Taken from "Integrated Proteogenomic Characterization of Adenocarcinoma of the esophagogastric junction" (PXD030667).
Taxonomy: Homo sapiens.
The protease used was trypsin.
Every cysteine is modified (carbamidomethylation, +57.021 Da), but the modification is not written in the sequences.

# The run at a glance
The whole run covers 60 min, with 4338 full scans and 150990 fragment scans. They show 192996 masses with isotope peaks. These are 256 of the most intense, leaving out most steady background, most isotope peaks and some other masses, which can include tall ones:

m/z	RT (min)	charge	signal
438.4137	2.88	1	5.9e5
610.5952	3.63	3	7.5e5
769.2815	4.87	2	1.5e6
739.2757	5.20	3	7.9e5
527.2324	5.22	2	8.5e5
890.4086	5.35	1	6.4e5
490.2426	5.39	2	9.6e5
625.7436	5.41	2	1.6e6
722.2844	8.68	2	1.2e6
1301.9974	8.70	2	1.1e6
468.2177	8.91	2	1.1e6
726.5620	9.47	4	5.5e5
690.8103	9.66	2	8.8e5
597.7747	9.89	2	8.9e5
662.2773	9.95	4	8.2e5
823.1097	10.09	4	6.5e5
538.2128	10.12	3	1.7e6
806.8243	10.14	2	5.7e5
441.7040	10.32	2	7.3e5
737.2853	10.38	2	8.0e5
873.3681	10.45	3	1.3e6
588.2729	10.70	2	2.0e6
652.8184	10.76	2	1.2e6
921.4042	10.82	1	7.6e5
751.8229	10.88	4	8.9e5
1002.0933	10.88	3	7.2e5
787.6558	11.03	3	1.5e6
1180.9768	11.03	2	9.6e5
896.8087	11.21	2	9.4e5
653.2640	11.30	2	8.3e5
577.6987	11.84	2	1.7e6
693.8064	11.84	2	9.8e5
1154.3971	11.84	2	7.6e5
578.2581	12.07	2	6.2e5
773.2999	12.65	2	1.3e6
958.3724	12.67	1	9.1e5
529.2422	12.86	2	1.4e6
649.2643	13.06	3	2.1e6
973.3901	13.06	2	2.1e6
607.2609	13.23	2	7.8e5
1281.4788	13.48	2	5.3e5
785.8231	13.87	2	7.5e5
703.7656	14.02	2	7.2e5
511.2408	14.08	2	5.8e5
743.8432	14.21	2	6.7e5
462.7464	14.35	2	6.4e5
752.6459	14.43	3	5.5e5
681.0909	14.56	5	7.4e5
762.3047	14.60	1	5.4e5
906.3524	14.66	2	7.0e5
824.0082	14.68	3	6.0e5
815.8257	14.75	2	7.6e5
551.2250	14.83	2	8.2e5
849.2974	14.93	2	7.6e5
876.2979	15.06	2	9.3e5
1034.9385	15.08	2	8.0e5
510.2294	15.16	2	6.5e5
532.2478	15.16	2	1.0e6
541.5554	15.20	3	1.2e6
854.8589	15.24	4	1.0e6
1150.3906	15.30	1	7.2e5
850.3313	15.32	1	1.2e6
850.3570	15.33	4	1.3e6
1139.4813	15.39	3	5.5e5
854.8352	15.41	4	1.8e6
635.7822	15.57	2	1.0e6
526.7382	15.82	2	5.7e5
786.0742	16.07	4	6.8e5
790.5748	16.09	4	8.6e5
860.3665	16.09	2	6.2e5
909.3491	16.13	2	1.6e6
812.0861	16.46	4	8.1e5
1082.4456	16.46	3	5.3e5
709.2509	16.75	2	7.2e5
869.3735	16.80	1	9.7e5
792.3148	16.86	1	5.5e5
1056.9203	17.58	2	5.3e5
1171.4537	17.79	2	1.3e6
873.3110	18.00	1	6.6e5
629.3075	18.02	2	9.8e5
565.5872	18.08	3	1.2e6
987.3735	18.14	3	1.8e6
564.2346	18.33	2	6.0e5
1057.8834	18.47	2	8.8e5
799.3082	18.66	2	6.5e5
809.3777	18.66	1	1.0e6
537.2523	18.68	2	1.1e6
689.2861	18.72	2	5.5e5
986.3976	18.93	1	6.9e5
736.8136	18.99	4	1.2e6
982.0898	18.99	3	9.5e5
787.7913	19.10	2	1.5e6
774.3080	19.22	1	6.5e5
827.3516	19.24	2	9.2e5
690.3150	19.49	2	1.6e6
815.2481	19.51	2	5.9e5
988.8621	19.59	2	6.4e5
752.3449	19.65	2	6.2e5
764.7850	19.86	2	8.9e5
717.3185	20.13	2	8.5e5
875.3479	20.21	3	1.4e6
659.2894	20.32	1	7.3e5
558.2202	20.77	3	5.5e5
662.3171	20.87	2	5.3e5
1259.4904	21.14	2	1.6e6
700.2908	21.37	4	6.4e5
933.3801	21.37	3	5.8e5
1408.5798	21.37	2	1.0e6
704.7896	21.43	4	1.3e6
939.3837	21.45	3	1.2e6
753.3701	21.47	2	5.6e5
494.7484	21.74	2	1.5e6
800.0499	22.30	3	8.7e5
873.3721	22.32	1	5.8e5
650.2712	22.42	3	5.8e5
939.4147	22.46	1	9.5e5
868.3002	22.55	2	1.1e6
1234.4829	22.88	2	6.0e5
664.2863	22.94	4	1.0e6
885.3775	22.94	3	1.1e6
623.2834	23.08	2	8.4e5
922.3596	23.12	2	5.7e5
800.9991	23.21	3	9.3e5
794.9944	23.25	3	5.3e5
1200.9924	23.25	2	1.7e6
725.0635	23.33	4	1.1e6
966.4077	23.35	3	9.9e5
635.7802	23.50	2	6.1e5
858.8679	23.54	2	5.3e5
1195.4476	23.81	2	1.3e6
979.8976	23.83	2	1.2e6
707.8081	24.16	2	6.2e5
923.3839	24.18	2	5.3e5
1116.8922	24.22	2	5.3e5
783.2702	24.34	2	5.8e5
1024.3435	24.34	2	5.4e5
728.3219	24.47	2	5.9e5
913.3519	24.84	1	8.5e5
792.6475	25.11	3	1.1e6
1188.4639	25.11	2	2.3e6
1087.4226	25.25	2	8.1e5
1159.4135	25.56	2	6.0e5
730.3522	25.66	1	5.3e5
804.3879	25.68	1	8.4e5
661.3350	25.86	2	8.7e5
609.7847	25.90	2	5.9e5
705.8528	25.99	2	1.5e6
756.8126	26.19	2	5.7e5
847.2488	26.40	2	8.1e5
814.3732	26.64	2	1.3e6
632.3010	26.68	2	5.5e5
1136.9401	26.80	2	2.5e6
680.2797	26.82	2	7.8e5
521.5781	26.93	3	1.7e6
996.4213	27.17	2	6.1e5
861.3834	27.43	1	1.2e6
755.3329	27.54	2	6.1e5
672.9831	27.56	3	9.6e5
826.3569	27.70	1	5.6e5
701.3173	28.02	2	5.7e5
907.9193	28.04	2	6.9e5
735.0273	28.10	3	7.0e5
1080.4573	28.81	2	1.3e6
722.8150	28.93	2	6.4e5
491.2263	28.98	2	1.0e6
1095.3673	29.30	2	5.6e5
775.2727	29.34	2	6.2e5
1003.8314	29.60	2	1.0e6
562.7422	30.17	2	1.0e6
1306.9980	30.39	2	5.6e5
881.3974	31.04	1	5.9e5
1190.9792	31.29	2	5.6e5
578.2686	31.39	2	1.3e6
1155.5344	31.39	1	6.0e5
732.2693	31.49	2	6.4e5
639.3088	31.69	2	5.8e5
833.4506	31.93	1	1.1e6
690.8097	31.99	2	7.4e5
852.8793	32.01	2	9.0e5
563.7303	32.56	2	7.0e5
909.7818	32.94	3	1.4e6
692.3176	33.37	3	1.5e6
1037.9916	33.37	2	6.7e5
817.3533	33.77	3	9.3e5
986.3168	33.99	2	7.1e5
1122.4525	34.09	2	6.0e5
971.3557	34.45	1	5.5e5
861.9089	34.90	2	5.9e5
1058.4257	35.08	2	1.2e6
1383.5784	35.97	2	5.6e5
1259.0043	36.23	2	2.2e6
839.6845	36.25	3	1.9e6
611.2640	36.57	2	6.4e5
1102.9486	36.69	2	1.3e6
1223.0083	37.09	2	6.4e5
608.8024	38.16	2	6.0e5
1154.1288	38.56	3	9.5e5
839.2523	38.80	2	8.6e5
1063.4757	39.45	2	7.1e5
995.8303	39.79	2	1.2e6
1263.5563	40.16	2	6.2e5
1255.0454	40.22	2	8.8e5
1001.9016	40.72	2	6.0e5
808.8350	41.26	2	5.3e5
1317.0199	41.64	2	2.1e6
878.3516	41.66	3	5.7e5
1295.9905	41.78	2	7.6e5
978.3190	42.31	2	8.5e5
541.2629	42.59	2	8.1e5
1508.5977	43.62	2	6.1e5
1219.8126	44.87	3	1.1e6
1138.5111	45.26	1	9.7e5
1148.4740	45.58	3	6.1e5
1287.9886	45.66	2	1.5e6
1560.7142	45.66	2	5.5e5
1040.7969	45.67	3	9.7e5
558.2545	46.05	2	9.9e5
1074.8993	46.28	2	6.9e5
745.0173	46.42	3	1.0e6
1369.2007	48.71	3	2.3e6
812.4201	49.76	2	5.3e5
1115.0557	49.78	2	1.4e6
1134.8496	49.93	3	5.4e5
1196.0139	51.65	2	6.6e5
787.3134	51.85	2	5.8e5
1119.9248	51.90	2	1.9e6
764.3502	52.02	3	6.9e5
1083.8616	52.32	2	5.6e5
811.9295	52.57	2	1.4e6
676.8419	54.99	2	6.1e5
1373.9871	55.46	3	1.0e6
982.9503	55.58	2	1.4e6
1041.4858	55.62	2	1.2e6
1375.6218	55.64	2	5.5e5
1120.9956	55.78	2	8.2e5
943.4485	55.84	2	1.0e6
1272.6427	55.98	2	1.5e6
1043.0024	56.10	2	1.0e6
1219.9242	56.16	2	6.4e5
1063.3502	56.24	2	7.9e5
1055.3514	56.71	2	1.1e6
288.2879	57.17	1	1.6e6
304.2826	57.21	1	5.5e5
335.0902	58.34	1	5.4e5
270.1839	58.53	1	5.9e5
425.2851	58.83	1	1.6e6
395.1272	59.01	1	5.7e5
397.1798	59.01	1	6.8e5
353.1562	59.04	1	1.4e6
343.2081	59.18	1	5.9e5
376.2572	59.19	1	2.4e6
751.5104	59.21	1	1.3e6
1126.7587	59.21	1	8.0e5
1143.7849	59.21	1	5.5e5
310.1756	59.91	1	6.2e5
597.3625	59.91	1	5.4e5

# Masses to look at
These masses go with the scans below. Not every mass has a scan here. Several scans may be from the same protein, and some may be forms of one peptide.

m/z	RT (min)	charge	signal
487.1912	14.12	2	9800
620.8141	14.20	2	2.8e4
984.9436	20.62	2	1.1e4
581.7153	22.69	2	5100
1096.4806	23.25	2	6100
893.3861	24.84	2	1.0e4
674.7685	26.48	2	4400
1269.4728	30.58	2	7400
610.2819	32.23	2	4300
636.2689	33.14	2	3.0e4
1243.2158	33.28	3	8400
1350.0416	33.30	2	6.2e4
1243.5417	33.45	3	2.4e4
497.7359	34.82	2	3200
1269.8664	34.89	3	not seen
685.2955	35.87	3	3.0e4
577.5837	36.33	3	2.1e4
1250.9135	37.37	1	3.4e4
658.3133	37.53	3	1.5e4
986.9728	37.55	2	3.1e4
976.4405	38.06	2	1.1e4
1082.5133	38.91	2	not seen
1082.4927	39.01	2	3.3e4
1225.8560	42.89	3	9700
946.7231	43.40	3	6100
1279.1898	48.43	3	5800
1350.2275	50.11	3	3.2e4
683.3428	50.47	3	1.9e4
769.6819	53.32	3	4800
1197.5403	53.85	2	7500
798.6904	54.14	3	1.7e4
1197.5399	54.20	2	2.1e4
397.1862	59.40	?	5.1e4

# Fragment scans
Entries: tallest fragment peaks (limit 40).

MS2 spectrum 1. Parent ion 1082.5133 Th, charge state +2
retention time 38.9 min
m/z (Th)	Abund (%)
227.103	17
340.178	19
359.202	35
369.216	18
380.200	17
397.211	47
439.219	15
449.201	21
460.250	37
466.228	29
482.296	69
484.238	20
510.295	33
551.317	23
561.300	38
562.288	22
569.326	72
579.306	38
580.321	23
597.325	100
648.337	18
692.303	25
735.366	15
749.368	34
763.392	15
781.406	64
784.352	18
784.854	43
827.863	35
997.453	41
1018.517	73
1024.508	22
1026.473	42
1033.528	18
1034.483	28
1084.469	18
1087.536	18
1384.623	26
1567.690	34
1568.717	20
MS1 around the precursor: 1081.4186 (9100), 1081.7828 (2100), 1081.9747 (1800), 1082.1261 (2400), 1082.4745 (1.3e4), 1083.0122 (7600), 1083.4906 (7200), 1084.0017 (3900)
Call: LGPELSPSPTS[Phospho]PTATSTTPSR - 0.95
Source protein: mRNA decay activator protein ZFP36 (ZFP36, P26651)
Annotation:
y3 359.202
y4 460.250
y5 561.300
y6 648.337
y7 749.368
y10 1018.517
y13++ 692.303
y15 1567.690
y15++ 784.352
y16++ 827.863
y19++ 997.453
b4 397.211
b5 510.295
b6 597.325
b8 781.406
y11-H3PO4 1087.536
y15-H3PO4++ 735.366
b6-H2O 579.306
b8-H2O 763.392
a5 482.296
a6 569.326
p-H3PO4++ 1033.528
internal PE 227.103

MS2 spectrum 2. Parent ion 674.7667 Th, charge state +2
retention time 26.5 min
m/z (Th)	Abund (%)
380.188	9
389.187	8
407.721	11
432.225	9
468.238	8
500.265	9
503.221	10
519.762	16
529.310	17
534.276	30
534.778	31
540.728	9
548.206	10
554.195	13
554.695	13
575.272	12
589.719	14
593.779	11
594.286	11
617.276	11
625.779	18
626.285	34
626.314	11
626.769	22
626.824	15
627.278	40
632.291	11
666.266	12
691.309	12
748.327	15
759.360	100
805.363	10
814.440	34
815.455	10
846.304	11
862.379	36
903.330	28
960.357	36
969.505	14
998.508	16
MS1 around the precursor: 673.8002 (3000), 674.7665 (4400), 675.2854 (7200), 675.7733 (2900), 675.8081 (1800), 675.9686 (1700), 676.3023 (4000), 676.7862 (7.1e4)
Call: GLAM[Oxidation]GGGGGAS[Phospho]FDR - 0.99
Source protein: Heterogeneous nuclear ribonucleoprotein M (HNRNPM, P52272)
Annotation:
y8 846.304
y9 903.330
y10 960.357
y11++ 554.195
y12++ 589.719
b4 389.187
b6 503.221
b8 617.276
y7-H3PO4 691.309
y8-H3PO4 748.327
y9-H3PO4 805.363
y10-H3PO4 862.379
y12-H3PO4++ 540.728
p-H3PO4++ 625.779
p-NH3++ 666.266
y11++ isotope 554.695

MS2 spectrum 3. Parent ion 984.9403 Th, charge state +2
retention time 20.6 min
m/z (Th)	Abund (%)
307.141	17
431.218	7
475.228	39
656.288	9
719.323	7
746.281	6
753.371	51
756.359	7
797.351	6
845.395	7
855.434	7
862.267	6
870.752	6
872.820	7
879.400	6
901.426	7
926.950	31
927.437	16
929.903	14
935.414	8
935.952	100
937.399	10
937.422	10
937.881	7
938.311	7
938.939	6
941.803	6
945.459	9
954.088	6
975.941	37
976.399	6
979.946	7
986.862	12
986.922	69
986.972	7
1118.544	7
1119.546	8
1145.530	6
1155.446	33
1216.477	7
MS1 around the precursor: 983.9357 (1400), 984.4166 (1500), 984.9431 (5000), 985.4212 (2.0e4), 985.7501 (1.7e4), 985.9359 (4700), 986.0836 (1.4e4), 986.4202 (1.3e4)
Call: RGPEVTSQGVQTSS[Phospho]PACK - 0.30 / RGPEVT[Phospho]SQGVQTSSPACK - 0.10 / RGPEVTS[Phospho]QGVQTSSPACK - 0.10 / RGPEVTSQGVQTS[Phospho]SPACK - 0.05
Source protein: Ataxin-2 (ATXN2, Q99700), if the peptide is right
Annotation (first sequence):
y2 307.141
y4 475.228
b8 855.434
p-H3PO4++ 935.952
p-H2O++ 975.941

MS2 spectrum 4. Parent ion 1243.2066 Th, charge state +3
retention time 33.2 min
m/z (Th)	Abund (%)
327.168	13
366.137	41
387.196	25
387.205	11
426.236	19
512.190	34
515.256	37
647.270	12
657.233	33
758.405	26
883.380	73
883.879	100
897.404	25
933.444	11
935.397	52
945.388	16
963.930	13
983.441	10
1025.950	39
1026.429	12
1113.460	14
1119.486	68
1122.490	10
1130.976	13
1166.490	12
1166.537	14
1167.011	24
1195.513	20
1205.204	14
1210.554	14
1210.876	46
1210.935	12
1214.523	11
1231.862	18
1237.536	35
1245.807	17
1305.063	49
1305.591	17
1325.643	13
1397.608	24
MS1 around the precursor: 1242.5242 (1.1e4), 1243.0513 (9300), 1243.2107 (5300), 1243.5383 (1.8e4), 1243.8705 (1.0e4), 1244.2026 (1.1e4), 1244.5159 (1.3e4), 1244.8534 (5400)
Call: TAVTATNVSAHGSQANS[Phospho]PSTPNSAGGYPSPCYQPDR - 0.80
Source protein: Isoform PBX1b of Pre-B-cell leukemia transcription factor 1 (PBX1, P40424-2), if the peptide is right
Annotation:
y3 387.196
y4 515.256
y7 935.397
y9 1119.486
y16++ 883.380
y19++ 1025.950
y21++ 1166.490
b8 758.405
b14 1325.643
b23++ 1130.976
b27++ 1305.063
b5-H2O 426.236
b23-NH3++ 1122.490
b26-H2O++ 1214.523
p-H3PO4+++ 1210.554
p-NH3+++ 1237.536
y16++ isotope 883.879

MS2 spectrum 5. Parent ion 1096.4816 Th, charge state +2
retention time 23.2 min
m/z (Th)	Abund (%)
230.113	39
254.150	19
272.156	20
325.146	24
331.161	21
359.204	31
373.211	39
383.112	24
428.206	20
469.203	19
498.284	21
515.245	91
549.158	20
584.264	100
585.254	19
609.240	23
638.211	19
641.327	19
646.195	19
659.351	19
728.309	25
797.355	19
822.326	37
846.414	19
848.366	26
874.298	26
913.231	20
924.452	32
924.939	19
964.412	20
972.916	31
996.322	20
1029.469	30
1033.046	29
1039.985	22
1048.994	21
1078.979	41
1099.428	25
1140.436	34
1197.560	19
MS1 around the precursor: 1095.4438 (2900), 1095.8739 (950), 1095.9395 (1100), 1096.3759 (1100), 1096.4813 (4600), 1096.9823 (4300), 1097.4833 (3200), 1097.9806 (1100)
Call: TAVTATNVSAHGSQANS[Phospho]PSTPN - 0.50 / TAVTATNVSAHGS[Phospho]QANSPSTPN - 0.15 / TAVTATNVS[Phospho]AHGSQANSPSTPN - 0.15
Source protein: Isoform PBX1b of Pre-B-cell leukemia transcription factor 1 (PBX1, P40424-2) (or a close relative)
Annotation (first sequence):
y2 230.113
y3 331.161
y5 515.245
b3 272.156
b4 373.211
y6-H3PO4 584.264
b3-H2O 254.150
b7-H2O 641.327
b20-H2O++ 972.916

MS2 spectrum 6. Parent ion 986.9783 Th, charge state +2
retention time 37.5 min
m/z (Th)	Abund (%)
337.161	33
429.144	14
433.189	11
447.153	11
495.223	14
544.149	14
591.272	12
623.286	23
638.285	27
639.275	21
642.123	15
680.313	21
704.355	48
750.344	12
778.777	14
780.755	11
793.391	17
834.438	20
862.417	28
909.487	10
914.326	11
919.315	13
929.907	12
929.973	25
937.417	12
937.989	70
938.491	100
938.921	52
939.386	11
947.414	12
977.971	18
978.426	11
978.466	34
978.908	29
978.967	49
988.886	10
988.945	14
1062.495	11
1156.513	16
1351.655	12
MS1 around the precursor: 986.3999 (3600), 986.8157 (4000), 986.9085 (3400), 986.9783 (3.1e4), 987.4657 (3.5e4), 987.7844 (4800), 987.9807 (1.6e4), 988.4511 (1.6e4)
Call: AHQGTGAGIS[Phospho]PVILNSGEGK - 0.90
Source protein: mRNA-decapping enzyme 1B (DCP1B, Q8IZD4)
Annotation:
y6 591.272
y7 704.355
b3 337.161
b5 495.223
b7 623.286
b8 680.313
b9 793.391
b12 1156.513
b10-H3PO4 862.417
p-H3PO4++ 937.989
p-H2O++ 977.971
p-NH3++ 978.466
p-H3PO4++ isotope 938.491
p-NH3++ isotope 978.967

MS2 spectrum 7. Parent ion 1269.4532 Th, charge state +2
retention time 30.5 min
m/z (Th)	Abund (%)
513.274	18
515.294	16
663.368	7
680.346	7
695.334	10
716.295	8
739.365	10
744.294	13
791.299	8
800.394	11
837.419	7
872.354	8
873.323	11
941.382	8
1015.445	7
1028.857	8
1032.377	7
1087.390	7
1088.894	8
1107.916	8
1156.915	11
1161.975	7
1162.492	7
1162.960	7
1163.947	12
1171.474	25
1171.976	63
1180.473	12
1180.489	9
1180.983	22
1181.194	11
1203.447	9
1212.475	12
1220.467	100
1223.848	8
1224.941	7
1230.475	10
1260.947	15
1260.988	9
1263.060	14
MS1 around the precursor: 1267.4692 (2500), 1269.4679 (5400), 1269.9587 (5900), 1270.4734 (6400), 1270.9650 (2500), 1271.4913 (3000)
Call: none found

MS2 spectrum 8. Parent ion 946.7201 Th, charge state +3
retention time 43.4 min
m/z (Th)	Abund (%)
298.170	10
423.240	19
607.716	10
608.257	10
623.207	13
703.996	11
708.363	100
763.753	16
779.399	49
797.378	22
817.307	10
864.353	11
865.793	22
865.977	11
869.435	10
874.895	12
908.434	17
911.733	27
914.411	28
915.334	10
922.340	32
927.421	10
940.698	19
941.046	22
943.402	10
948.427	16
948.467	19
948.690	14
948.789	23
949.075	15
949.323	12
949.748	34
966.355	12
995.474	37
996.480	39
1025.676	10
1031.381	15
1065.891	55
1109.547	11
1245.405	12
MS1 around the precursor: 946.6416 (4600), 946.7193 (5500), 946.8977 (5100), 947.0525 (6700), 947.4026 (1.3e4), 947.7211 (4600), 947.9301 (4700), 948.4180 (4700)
Call: unidentified

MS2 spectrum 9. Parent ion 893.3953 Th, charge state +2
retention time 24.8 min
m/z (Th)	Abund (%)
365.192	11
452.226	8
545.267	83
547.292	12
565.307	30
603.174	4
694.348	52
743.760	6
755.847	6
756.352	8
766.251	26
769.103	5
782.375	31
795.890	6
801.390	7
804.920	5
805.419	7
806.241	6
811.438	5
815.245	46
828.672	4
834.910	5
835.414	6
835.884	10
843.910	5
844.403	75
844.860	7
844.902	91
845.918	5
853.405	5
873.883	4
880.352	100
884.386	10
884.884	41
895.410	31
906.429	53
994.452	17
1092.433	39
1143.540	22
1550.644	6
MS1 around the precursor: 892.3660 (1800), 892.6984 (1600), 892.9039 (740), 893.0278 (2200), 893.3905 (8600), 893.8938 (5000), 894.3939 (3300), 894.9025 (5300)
Call: HVQSLEPDPGT[Phospho]PGSER - 0.90
Source protein: ADP-ribosylhydrolase ARH3 (ADPRS, Q9NX46)
Annotation:
y5 545.267
y8 880.352
y10 1092.433
b3 365.192
b4 452.226
b5 565.307
b6 694.348
b8 906.429
y8-H3PO4 782.375
y10-H3PO4 994.452
b5-H2O 547.292
b11-H3PO4 1143.540
p-H3PO4++ 844.403
p-H2O++ 884.386
p-NH3++ 884.884
p-H3PO4++ isotope 844.902

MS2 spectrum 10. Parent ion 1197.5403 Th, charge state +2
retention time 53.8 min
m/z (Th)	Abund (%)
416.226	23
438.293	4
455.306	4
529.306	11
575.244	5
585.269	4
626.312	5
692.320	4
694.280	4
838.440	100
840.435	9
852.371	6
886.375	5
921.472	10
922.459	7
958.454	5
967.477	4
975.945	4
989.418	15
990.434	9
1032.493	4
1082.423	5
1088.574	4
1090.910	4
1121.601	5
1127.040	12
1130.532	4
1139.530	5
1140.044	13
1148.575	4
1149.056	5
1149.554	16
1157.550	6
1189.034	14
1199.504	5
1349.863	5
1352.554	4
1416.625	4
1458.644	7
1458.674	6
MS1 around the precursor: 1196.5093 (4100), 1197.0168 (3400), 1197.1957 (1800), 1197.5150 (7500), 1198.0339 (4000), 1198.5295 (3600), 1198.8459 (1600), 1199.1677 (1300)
Call: SFSTGSDLGHWVTT[Phospho]PPDIPGSR - 0.80 / SFSTGSDLGHWVT[Phospho]TPPDIPGSR - 0.10
Source protein: Mitochondrial outer membrane protein SLC25A46 (SLC25A46, Q96AG3)
Annotation (first sequence):
y4 416.226
y5 529.306
y8 838.440
b9 852.371
b10 989.418
y9-H3PO4 921.472
y11-H3PO4 1121.601
b14-H3PO4 1458.674
p-NH3++ 1189.034

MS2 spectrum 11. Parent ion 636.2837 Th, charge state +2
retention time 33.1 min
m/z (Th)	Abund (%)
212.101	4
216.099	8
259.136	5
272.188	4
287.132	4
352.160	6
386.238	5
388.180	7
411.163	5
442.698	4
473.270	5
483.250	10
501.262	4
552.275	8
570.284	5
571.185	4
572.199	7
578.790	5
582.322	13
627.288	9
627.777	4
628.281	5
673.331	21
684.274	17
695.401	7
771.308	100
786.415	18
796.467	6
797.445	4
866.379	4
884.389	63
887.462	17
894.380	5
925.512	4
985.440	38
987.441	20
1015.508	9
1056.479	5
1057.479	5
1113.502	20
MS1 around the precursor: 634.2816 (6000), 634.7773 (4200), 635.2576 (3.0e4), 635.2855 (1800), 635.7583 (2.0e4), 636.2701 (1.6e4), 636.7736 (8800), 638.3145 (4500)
Call: SAGATLSICS[Phospho]PK - 0.99
Source protein: E3 ubiquitin/ISG15 ligase TRIM25 (TRIM25, Q14258)
Annotation:
y3 411.163
y4 571.185
y5 684.274
y6 771.308
y7 884.389
y7++ 442.698
y8 985.440
y9 1056.479
y10 1113.502
b3 216.099
b4 287.132
b5 388.180
b6 501.262
y6-H3PO4 673.331
y7-H3PO4 786.415
y7-H2O 866.379
y8-H3PO4 887.462
y10-H3PO4 1015.508
b6-H2O 483.250
b7-H2O 570.284
a4 259.136
a6 473.270
p-H2O++ 627.288
p-NH3++ 627.777
p-NH3++ isotope 628.281
y9 isotope 1057.479

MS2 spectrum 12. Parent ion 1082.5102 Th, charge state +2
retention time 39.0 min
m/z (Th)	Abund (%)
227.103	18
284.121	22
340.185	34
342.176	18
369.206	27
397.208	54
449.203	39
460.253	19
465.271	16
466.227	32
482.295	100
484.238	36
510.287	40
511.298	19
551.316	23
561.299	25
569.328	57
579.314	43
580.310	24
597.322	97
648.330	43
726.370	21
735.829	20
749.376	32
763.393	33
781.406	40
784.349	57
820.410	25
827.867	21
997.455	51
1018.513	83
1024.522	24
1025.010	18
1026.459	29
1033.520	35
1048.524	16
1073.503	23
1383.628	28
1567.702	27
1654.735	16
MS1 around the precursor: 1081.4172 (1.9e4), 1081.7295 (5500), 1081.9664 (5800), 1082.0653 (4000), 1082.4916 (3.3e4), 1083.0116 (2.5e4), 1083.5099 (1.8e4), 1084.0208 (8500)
The same precursor as scan 1 and at about the same time. Recurring here: that scan's y5, y6, y7, y10, y15, y15++, y16++ and y19++.
Call: LGPELSPSPTS[Phospho]PTATSTTPSR - 0.80 / LGPELSPSPT[Phospho]SPTATSTTPSR - 0.10 / LGPELSPS[Phospho]PTSPTATSTTPSR - 0.10
Source protein: mRNA decay activator protein ZFP36 (ZFP36, P26651)
Annotation (first sequence):
y4 460.253
y5 561.299
y6 648.330
y7 749.376
y8 820.410
y10 1018.513
y13 1383.628
y14++ 735.829
y15 1567.702
y15++ 784.349
y16 1654.735
y16++ 827.867
y19++ 997.455
b4 397.208
b5 510.287
b6 597.322
b8 781.406
y3-NH3 342.176
b6-H2O 579.314
b8-H2O 763.393
b11-H3PO4 1048.524
a5 482.295
a6 569.328
p-H3PO4++ 1033.520
p-H2O++ 1073.503
internal PE 227.103
internal GPE 284.121
internal PEL 340.185

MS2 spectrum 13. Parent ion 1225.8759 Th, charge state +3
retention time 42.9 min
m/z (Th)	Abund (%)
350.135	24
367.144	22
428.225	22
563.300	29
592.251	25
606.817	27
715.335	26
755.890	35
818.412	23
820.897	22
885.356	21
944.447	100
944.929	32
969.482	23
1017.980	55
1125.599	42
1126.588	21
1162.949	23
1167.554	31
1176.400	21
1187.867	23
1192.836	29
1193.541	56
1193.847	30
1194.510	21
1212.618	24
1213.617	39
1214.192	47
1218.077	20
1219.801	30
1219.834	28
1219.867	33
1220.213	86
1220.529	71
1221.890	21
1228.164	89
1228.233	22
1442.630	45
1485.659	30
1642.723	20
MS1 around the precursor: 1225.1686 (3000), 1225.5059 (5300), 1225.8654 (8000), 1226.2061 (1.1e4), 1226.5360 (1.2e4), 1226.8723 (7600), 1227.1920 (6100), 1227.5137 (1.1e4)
Call: DSFIENSSSNCTSGSSKPNS[Phospho]PSISPSILSNTEHK - 0.55 / DSFIENSSSNCTSGSSKPNSPS[Phospho]ISPSILSNTEHK - 0.30
Source protein: Ataxin-2 (ATXN2, Q99700)
Annotation (first sequence):
y6 715.335
y10 1125.599
y10++ 563.300
y11 1212.618
y11++ 606.817
y17++ 944.447
y22++ 1167.554
y23++ 1218.077
y28++ 1485.659
b3 350.135
b5 592.251
p-H2O+++ 1219.867
p-NH3+++ 1220.213

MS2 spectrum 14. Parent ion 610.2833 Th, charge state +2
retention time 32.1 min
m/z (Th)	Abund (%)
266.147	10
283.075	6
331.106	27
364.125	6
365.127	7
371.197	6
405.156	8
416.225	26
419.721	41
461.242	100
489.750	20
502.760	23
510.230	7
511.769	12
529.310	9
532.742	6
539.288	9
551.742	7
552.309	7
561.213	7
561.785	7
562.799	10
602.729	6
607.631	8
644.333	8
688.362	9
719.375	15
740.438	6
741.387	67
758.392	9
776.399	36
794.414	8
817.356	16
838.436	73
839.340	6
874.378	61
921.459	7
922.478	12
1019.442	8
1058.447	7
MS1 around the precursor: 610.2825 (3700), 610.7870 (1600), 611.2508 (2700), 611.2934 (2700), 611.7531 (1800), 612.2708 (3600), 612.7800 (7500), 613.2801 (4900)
Call: VTT[Phospho]PPDIPGSR - 0.99
Source protein: Mitochondrial outer membrane protein SLC25A46 (SLC25A46, Q96AG3)
Annotation:
y4 416.225
y5 529.310
y6 644.333
y7 741.387
y7++ 371.197
y8 838.436
y8++ 419.721
y9 1019.442
y9++ 510.230
y9-H3PO4++ 461.242
y10-H3PO4++ 511.769
y10-H2O++ 551.742
b3-H2O 364.125

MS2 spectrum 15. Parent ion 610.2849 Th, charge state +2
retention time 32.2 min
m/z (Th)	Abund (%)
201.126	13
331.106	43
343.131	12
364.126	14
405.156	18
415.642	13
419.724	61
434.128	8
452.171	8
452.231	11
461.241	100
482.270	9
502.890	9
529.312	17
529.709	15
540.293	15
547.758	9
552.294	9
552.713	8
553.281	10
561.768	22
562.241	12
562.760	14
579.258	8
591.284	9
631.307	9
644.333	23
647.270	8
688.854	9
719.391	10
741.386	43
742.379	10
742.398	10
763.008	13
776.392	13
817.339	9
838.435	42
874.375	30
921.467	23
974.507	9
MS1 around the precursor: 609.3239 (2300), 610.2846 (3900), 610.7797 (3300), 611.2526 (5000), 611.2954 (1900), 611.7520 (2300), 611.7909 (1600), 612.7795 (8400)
Same precursor as scan 14 and at about the same time. Shared peaks include that scan's y5, y6, y7, y8 and y8++.
Call: VTT[Phospho]PPDIPGSR - 0.98
Source protein: Mitochondrial outer membrane protein SLC25A46 (SLC25A46, Q96AG3)
Annotation:
y5 529.312
y6 644.333
y7 741.386
y8 838.435
y8++ 419.724
b2 201.126
y9-H3PO4 921.467
y9-H3PO4++ 461.241
b3-H2O 364.126

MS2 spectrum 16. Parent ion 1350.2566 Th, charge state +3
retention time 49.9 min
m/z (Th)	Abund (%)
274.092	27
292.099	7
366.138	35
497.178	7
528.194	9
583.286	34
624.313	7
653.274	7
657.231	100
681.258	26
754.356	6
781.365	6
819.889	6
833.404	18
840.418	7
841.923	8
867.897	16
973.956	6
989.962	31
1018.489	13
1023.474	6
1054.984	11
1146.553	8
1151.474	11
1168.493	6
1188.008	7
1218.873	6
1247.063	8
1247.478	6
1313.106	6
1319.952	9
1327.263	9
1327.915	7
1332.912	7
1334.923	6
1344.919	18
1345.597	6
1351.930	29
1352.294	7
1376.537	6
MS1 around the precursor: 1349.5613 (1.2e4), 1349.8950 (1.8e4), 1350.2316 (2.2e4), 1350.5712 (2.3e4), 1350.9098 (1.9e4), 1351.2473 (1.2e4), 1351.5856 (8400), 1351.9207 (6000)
Call: S[Phospho]PPYGVPTTSTPYEGPTEEPFSSGGGGSVQGQSSEQLNR - 0.55
Source protein: Mitochondrial outer membrane protein SLC25A46 (SLC25A46, Q96AG3), if the peptide is right
Annotation:
y7 833.404
y9 1018.489
y10 1146.553
y18++ 867.897
y20++ 989.962
b6 681.258
b11 1168.493
b6-H3PO4 583.286

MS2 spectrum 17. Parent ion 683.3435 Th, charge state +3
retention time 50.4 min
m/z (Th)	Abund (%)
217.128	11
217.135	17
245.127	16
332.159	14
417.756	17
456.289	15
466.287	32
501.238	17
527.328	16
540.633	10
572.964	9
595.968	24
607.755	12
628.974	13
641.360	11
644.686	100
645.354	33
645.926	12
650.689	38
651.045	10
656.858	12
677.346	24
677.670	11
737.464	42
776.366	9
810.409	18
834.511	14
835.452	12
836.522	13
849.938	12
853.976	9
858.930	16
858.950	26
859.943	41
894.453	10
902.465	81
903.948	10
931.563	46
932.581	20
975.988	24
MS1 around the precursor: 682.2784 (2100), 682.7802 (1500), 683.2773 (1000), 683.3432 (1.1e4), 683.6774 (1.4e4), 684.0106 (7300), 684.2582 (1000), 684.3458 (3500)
Call: PFSPPIHS[Phospho]SSPPPIAPLAR - 0.50 / PFSPPIHSSS[Phospho]PPPIAPLAR - 0.30 / PFSPPIHSS[Phospho]SPPPIAPLAR - 0.20
Source protein: SH3-containing GRB2-like protein 3-interacting protein 1 (SGIP1, Q9BQI5)
Annotation (first sequence):
y4 456.289
y5 527.328
y7 737.464
y8 834.511
y8++ 417.756
y9 931.563
y9++ 466.287
y15++ 810.409
y16++ 858.950
y16+++ 572.964
y17++ 902.465
y18++ 975.988
b2 245.127
b3 332.159
b11++ 607.755
y16-H2O++ 849.938
a2 217.135
p-H3PO4+++ 650.689
p-H2O+++ 677.346
p-NH3+++ 677.670

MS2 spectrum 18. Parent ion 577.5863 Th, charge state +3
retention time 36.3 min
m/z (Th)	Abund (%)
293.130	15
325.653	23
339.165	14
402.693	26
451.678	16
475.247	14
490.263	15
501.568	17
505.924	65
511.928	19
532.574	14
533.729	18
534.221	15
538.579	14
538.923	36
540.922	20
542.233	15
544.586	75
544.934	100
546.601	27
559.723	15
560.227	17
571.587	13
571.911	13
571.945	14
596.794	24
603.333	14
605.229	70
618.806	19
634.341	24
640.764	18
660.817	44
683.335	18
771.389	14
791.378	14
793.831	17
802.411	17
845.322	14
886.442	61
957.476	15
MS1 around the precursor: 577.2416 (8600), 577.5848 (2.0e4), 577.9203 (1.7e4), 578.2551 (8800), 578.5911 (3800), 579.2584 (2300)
Call: SRS[Phospho]PHEAGFCVYLK - 0.55 / S[Phospho]RSPHEAGFCVYLK - 0.35
Source protein: RNA-binding protein 12 (RBM12, Q9NTZ6)
Annotation (first sequence):
y7 886.442
y8 957.476
y11++ 660.817
b7 845.322
b8++ 451.678
b10++ 605.229
p-H3PO4+++ 544.934
p-H2O+++ 571.587
p-NH3+++ 571.911

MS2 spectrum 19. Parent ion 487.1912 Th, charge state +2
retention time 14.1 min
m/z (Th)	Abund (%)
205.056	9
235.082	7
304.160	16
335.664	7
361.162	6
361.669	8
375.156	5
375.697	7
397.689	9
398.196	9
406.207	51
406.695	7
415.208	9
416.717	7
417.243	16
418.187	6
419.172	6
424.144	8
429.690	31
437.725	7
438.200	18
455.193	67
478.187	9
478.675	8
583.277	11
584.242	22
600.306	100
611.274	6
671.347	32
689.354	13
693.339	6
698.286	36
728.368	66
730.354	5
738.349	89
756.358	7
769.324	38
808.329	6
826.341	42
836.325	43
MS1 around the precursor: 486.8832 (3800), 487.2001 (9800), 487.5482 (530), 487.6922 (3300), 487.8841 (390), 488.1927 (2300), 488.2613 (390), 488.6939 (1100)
Call: M[Oxidation]GANS[Phospho]LER - 0.99
Source protein: Heterogeneous nuclear ribonucleoprotein M (HNRNPM, P52272)
Annotation:
y2 304.160
y3 417.243
y4 584.242
y5 698.286
y6 769.324
y7 826.341
y5-H3PO4 600.306
y6-H3PO4 671.347
y7-H3PO4 728.368
y7-H2O 808.329
p-H3PO4++ 438.200
p-CH4SO++ 455.193
p-H2O++ 478.187
p-NH3++ 478.675

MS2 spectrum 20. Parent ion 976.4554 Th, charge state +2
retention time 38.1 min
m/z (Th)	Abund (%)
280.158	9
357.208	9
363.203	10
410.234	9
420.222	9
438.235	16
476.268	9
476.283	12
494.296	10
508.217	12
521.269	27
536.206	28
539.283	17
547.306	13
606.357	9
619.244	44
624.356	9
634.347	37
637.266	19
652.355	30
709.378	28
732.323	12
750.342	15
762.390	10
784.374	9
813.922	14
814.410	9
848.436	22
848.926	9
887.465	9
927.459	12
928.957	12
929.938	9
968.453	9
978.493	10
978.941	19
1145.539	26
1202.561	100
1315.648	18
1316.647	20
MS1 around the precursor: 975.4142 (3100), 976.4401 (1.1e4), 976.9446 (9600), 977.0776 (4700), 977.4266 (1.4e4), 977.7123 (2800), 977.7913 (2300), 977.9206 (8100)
Call: TGS[Phospho]PLTIGPGNDQSATEVK - 0.95 / T[Phospho]GSPLTIGPGNDQSATEVK - 0.05
Source protein: SH3-containing GRB2-like protein 3-interacting protein 1 (SGIP1, Q9BQI5)
Annotation (first sequence):
y4 476.268
y5 547.306
y6 634.347
y7 762.390
y11 1145.539
y12 1202.561
y13 1315.648
y16++ 813.922
b5 536.206
b6 637.266
b7 750.342
y3-H2O 357.208
y17-H3PO4++ 848.436
b5-H3PO4 438.235
b6-H3PO4 539.283
b6-H2O 619.244
b7-H3PO4 652.355
b7-H2O 732.323
b8-H3PO4 709.378
a5 508.217
p-H3PO4++ 927.459
y13 isotope 1316.647

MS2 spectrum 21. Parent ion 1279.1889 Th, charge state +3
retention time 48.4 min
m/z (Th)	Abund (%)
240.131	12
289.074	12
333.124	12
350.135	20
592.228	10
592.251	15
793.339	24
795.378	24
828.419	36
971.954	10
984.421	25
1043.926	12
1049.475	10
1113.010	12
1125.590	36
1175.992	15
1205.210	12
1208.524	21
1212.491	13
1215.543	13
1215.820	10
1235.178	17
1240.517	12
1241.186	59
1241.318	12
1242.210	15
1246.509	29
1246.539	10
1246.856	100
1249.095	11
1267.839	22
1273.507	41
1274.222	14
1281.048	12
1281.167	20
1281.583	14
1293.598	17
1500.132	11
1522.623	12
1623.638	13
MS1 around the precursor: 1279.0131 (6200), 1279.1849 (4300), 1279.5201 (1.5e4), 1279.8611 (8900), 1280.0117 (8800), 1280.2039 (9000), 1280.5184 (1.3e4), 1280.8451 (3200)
Call: DSFIENSSSNCTSGSS[Phospho]KPNS[Phospho]PSIS[Phospho]PSILSNTEHK - 0.10 / DSFIENSSS[Phospho]NCTSGSSKPNS[Phospho]PSIS[Phospho]PSILSNTEHK - 0.10 / DSFIENSSSNCTS[Phospho]GSSKPNS[Phospho]PSIS[Phospho]PSILSNTEHK - 0.10 / DSFIENSSSNCTSGS[Phospho]SKPNS[Phospho]PSIS[Phospho]PSILSNTEHK - 0.10
Source protein: Ataxin-2 (ATXN2, Q99700), if the peptide is right
Annotation (first sequence):
y7 828.419
y10 1125.590
y14++ 795.378
y17++ 984.421
b3 350.135
b5 592.251
b7 793.339
p-H3PO4+++ 1246.539
p-NH3+++ 1273.507

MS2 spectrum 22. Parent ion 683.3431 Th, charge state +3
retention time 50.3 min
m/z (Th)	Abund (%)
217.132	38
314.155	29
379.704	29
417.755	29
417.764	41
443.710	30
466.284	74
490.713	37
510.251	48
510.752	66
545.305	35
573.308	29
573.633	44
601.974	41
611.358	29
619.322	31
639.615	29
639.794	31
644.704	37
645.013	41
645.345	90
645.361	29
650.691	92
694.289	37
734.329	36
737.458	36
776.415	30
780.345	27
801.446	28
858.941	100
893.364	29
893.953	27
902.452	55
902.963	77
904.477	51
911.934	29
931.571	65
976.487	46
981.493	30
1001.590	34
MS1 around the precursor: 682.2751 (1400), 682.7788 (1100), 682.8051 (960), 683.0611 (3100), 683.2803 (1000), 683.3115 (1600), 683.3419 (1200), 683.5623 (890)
Call: PFSPPIHS[Phospho]SSPPPIAPLAR - 0.30 / PFSPPIHSSS[Phospho]PPPIAPLAR - 0.25 / PFSPPIHSS[Phospho]SPPPIAPLAR - 0.15
Source protein: SH3-containing GRB2-like protein 3-interacting protein 1 (SGIP1, Q9BQI5), if the peptide is right
Annotation (first sequence):
y7 737.458
y8++ 417.764
y9 931.571
y9++ 466.284
y16++ 858.941
y17++ 902.452
y17+++ 601.974
b7 776.415
y10-NH3 1001.590
y17-NH3++ 893.953
b3-H2O 314.155
b7-H2O++ 379.704
b10-H3PO4++ 510.251
a2 217.132
p-H3PO4+++ 650.691

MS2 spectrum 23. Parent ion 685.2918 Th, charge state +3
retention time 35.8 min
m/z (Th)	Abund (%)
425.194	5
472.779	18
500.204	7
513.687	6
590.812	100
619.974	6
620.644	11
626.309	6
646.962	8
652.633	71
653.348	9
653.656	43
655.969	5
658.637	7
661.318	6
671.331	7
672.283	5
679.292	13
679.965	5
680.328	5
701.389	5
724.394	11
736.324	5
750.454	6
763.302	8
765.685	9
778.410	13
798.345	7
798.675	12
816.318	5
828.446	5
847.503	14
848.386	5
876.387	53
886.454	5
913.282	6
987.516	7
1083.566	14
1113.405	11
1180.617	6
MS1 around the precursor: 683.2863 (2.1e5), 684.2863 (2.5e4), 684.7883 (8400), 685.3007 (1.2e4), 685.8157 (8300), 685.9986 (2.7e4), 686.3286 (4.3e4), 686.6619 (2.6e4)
Call: S[Phospho]RSRS[Phospho]PHEAGFCVYLK - 0.30 / SRS[Phospho]RS[Phospho]PHEAGFCVYLK - 0.20 / S[Phospho]RS[Phospho]RSPHEAGFCVYLK - 0.05
Source protein: RNA-binding protein 12 (RBM12, Q9NTZ6), if the peptide is right
Annotation (first sequence):
y7 886.454
b13++ 816.318
b8-H3PO4++ 500.204
p-H3PO4+++ 652.633
p-H2O+++ 679.292

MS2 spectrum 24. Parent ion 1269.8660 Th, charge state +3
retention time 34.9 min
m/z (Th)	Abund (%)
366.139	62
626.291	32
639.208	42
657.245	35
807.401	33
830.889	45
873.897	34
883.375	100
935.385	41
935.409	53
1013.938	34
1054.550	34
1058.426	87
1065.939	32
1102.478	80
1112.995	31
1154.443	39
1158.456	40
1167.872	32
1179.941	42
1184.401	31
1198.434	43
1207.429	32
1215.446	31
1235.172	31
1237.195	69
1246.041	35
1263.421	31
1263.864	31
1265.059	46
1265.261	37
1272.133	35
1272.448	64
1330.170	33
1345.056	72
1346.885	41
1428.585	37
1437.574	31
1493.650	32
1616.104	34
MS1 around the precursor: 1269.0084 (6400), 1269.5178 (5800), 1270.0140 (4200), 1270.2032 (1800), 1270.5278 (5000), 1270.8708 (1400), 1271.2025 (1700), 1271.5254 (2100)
Call: unassigned

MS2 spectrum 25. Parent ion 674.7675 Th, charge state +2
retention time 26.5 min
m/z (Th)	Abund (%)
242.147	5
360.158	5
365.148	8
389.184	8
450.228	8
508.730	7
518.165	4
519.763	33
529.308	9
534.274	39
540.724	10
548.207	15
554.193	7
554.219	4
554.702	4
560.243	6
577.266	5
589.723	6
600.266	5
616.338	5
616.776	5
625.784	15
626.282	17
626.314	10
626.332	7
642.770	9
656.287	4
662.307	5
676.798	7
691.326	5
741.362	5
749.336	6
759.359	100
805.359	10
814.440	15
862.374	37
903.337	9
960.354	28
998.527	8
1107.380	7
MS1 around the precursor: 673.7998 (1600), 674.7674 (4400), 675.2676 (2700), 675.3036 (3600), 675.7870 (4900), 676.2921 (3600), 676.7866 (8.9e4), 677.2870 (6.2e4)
The same precursor as scan 2 and at about the same time. The peaks in common include that scan's b4, y9, y10, y11++ and y12++.
Call: GLAM[Oxidation]GGGGGAS[Phospho]FDR - 0.90
Source protein: Heterogeneous nuclear ribonucleoprotein M (HNRNPM, P52272)
Annotation:
y9 903.337
y10 960.354
y11 1107.380
y11++ 554.193
y12++ 589.723
b3 242.147
b4 389.184
b7 560.243
y5-H3PO4 577.266
y7-H3PO4 691.326
y9-H3PO4 805.359
y10-H3PO4 862.374
y12-H3PO4++ 540.724
b9-H2O 656.287
p-H3PO4++ 625.784
p-CH4SO++ 642.770
p-H3PO4++ isotope 626.282

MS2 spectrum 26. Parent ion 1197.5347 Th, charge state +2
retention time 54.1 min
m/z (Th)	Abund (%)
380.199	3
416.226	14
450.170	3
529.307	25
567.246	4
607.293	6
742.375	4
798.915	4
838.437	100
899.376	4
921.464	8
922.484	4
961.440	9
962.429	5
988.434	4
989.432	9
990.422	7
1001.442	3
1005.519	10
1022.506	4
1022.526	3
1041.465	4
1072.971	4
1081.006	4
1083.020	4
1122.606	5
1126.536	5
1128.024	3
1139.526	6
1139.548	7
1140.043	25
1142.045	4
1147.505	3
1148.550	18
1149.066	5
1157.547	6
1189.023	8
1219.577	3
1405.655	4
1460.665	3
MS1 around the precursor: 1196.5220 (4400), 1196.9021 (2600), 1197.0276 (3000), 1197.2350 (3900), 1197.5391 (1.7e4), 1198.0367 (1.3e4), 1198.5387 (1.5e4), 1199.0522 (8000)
Relative to scan 14, this peptide measures about 1174.50 Da heavier. The peaks in common include scan 14's y4, y5 and y8.
Call: SFSTGSDLGHWVTT[Phospho]PPDIPGSR - 0.85
Source protein: Mitochondrial outer membrane protein SLC25A46 (SLC25A46, Q96AG3)
Annotation:
y4 416.226
y5 529.307
y8 838.437
y11 1219.577
y12 1405.655
b6 567.246
b10 989.432
y9-H3PO4 921.464
y9-H2O 1001.442
y10-H3PO4 1022.526
a10 961.440
p-H3PO4++ 1148.550
p-NH3++ 1189.023

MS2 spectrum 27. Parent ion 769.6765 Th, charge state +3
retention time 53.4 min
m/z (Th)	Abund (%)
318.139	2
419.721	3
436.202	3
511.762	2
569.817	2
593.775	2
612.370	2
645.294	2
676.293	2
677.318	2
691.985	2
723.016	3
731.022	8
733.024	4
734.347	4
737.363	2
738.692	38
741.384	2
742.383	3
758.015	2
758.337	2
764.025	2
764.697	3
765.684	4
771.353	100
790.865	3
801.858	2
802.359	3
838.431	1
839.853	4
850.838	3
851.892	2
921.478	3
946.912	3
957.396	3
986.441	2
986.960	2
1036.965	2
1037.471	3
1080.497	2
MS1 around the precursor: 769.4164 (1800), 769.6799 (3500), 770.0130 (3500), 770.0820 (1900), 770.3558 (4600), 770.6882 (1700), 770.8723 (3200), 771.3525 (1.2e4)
Relative to scan 15, the neutral mass is about 1087.45 Da heavier. The peaks in common include scan 15's y7, y8 and y8++.
Call: FSTGSDLGHWVTT[Phospho]PPDIPGSR - 0.65 / FSTGSDLGHWVT[Phospho]TPPDIPGSR - 0.10
Source protein: Mitochondrial outer membrane protein SLC25A46 (SLC25A46, Q96AG3), if the peptide is right
Annotation (first sequence):
y7 741.384
y8 838.431
y8++ 419.721
y18++ 986.441
y19++ 1036.965
y20++ 1080.497
y9-H3PO4 921.478
y10-H3PO4++ 511.762
b3-H2O 318.139
y19++ isotope 1037.471

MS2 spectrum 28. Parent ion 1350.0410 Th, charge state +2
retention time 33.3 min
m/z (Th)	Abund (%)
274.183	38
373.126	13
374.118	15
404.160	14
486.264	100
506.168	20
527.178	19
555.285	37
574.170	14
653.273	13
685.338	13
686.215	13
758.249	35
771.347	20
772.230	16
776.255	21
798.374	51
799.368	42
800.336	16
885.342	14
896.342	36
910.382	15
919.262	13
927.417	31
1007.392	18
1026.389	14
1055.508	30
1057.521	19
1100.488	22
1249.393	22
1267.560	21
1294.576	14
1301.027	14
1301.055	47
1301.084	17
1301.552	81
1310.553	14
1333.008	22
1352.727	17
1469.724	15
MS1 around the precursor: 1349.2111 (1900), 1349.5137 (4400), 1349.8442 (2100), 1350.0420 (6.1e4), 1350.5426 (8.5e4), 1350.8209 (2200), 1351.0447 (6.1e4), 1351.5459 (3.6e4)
Call: TGEDEDEEDNDALLKENES[Phospho]PDVR - 0.90
Source protein: THO complex subunit 1 (THOC1, Q96FV9)
Annotation:
y2 274.183
y4 486.264
y5 653.273
y7 896.342
b7 776.255
b11 1249.393
y5-H3PO4 555.285
y7-H3PO4 798.374
y8-H3PO4 927.417
y8-H2O 1007.392
y9-H3PO4 1055.508
y12-H3PO4 1352.727
b7-H2O 758.249
p-H3PO4++ 1301.055
internal EDE 374.118
p-H3PO4++ isotope 1301.552

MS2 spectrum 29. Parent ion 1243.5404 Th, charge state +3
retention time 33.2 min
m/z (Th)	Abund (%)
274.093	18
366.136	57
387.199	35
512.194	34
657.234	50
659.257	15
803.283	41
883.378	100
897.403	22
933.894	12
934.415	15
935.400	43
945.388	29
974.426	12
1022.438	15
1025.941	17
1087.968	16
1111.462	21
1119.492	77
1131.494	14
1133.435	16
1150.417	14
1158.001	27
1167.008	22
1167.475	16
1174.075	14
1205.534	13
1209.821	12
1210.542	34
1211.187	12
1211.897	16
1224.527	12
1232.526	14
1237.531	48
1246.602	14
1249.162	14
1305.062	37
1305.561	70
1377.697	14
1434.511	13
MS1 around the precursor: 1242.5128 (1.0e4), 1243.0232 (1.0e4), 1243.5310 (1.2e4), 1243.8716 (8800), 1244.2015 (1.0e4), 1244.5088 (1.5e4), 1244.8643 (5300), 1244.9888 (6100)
Call: TAVTATNVSAHGSQANS[Phospho]PSTPNSAGGYPSPCYQPDR isolated at M+1 - 0.20 / TAVTATNVS[Phospho]AHGSQANSPSTPNSAGGYPSPCYQPDR isolated at M+1 - 0.05 / T[Phospho]AVTATNVSAHGSQANSPSTPNSAGGYPSPCYQPDR isolated at M+1 - 0.05 / TAVT[Phospho]ATNVSAHGSQANSPSTPNSAGGYPSPCYQPDR isolated at M+1 - 0.05
Source protein: Isoform PBX1b of Pre-B-cell leukemia transcription factor 1 (PBX1, P40424-2), if the peptide is right
Annotation (first sequence):
y3 387.199
y7 935.400
y8 1022.438
y9 1119.492
y16++ 883.378
y17++ 933.894
y19++ 1025.941
b27++ 1305.062
b24-NH3++ 1158.001
p-H3PO4+++ 1210.542
p-NH3+++ 1237.531
b27++ isotope 1305.561

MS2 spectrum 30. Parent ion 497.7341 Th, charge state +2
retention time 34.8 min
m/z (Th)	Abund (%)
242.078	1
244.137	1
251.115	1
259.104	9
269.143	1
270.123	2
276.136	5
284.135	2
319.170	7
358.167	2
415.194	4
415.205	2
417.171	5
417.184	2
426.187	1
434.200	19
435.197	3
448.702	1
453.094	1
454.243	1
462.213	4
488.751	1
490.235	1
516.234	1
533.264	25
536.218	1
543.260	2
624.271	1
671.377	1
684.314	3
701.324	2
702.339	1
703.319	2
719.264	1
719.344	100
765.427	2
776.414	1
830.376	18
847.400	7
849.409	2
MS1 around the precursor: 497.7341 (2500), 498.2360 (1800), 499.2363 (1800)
Call: FQWVDGSR - 0.95
Source protein: Bone marrow proteoglycan (PRG2, P13727)
Annotation:
y3 319.170
y4 434.200
y5 533.264
y6 719.344
y7 847.400
b2 276.136
b3 462.213
y2-H2O 244.137
y4-NH3 417.171
y5-NH3 516.234
y6-H2O 701.324
y7-NH3 830.376
y7-H2O++ 415.205
b2-NH3 259.104

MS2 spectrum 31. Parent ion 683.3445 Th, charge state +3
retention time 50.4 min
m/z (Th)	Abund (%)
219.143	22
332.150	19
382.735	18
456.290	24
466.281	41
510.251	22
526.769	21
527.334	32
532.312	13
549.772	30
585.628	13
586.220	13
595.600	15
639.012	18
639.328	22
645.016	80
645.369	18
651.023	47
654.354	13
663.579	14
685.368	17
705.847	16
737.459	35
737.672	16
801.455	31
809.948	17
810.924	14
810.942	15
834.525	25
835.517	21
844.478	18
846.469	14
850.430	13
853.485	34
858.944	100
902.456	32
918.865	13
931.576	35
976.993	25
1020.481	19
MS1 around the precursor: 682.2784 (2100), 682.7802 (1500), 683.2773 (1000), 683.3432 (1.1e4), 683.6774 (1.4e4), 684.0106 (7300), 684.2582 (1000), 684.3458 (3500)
Call: PFSPPIHS[Phospho]SSPPPIAPLAR - 0.55 / PFSPPIHSSS[Phospho]PPPIAPLAR - 0.20 / PFSPPIHSS[Phospho]SPPPIAPLAR - 0.15
Source protein: SH3-containing GRB2-like protein 3-interacting protein 1 (SGIP1, Q9BQI5)
Annotation (first sequence):
y4 456.290
y5 527.334
y7 737.459
y8 834.525
y9 931.576
y9++ 466.281
y16++ 858.944
y17++ 902.456
y16-H3PO4++ 809.948
y16-NH3++ 850.430
y17-H3PO4++ 853.485
b10-H3PO4++ 510.251

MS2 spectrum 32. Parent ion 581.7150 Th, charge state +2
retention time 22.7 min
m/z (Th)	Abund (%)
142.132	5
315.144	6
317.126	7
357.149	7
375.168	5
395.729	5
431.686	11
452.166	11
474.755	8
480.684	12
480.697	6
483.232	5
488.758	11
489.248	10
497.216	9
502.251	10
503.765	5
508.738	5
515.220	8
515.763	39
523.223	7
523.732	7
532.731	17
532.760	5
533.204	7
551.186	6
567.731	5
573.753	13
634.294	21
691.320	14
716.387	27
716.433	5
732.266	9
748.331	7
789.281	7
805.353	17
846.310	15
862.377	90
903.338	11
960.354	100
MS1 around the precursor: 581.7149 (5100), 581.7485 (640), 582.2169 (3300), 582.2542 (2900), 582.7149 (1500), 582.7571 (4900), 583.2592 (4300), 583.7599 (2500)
Relative to scan 2, the neutral mass is about 186.10 Da lighter. Shared peaks include that scan's y8, y9 and y10. Shifted by that mass: that scan's b6 to 317.126 (b4 here).
Call: AMGGGGGAS[Phospho]FDR - 0.99
Source protein: Heterogeneous nuclear ribonucleoprotein M (HNRNPM, P52272)
Annotation:
y6 732.266
y7 789.281
y8 846.310
y9 903.338
y9++ 452.166
y10 960.354
y10++ 480.684
b4 317.126
y6-H3PO4 634.294
y7-H3PO4 691.320
y8-H3PO4 748.331
y9-H3PO4 805.353
y10-H3PO4 862.377
y10-H3PO4++ 431.686
y11-H3PO4++ 497.216
p-H3PO4++ 532.731

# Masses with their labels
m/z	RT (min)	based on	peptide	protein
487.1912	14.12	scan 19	M[Oxidation]GANS[Phospho]LER	HNRNPM
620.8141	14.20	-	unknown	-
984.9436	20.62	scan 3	RGPEVTSQGVQTSS[Phospho]PACK (only a guess)	ATXN2, if the peptide is right
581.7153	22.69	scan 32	AMGGGGGAS[Phospho]FDR	HNRNPM
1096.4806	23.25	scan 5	TAVTATNVSAHGSQANS[Phospho]PSTPN (site uncertain)	PBX1 (or a close relative)
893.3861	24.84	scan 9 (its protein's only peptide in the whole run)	HVQSLEPDPGT[Phospho]PGSER	ADPRS (rests on one peptide)
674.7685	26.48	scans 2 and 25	GLAM[Oxidation]GGGGGAS[Phospho]FDR	HNRNPM
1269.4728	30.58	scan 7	unknown	-
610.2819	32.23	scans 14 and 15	VTT[Phospho]PPDIPGSR	SLC25A46
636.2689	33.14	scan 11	SAGATLSICS[Phospho]PK	TRIM25
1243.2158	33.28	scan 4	TAVTATNVSAHGSQANS[Phospho]PSTPNSAGGYPSPCYQPDR (uncertain)	PBX1, if the peptide is right
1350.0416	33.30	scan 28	TGEDEDEEDNDALLKENES[Phospho]PDVR	THOC1
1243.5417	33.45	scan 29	TAVTATNVSAHGSQANS[Phospho]PSTPNSAGGYPSPCYQPDR isolated at M+1 (only a guess)	PBX1, if the peptide is right
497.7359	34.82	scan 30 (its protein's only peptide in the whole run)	FQWVDGSR	PRG2 (rests on one peptide)
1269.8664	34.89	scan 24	unknown	-
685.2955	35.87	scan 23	S[Phospho]RSRS[Phospho]PHEAGFCVYLK (only a guess)	RBM12, if the peptide is right
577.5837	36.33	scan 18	SRS[Phospho]PHEAGFCVYLK (site uncertain)	RBM12
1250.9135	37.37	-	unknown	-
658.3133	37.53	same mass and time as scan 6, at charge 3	AHQGTGAGIS[Phospho]PVILNSGEGK	DCP1B
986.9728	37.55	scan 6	AHQGTGAGIS[Phospho]PVILNSGEGK	DCP1B
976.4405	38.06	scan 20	TGS[Phospho]PLTIGPGNDQSATEVK (site uncertain)	SGIP1
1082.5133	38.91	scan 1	LGPELSPSPTS[Phospho]PTATSTTPSR	ZFP36
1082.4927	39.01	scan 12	LGPELSPSPTS[Phospho]PTATSTTPSR (site uncertain)	ZFP36
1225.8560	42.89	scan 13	DSFIENSSSNCTSGSSKPNS[Phospho]PSISPSILSNTEHK (site uncertain)	ATXN2
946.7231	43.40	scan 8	unknown	-
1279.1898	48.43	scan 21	DSFIENSSSNCTSGSS[Phospho]KPNS[Phospho]PSIS[Phospho]PSILSNTEHK (only a guess)	ATXN2, if the peptide is right
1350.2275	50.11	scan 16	S[Phospho]PPYGVPTTSTPYEGPTEEPFSSGGGGSVQGQSSEQLNR (uncertain)	SLC25A46, if the peptide is right
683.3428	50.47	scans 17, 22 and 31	PFSPPIHS[Phospho]SSPPPIAPLAR (site uncertain)	SGIP1
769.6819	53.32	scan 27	FSTGSDLGHWVTT[Phospho]PPDIPGSR (uncertain)	SLC25A46, if the peptide is right
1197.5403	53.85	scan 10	SFSTGSDLGHWVTT[Phospho]PPDIPGSR (site uncertain)	SLC25A46
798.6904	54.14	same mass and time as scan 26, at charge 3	SFSTGSDLGHWVTT[Phospho]PPDIPGSR	SLC25A46
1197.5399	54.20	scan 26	SFSTGSDLGHWVTT[Phospho]PPDIPGSR	SLC25A46
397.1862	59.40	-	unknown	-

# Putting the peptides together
- Scans 2, 19, 25 and 32: 3 peptides of Heterogeneous nuclear ribonucleoprotein M (HNRNPM, P52272). These scans cover residues 571-578 and 608-621 of its 730 residues.
- Scans 10, 14, 15 and 26: 2 peptides of Mitochondrial outer membrane protein SLC25A46 (SLC25A46, Q96AG3). These scans cover residues 32-53 of its 418 residues. Scans 16 and 27 may belong here too.
- Scans 17, 20 and 31: 2 peptides of SH3-containing GRB2-like protein 3-interacting protein 1 (SGIP1, Q9BQI5). These scans cover residues 263-281 and 484-502 of its 828 residues. Scan 22 may belong here too.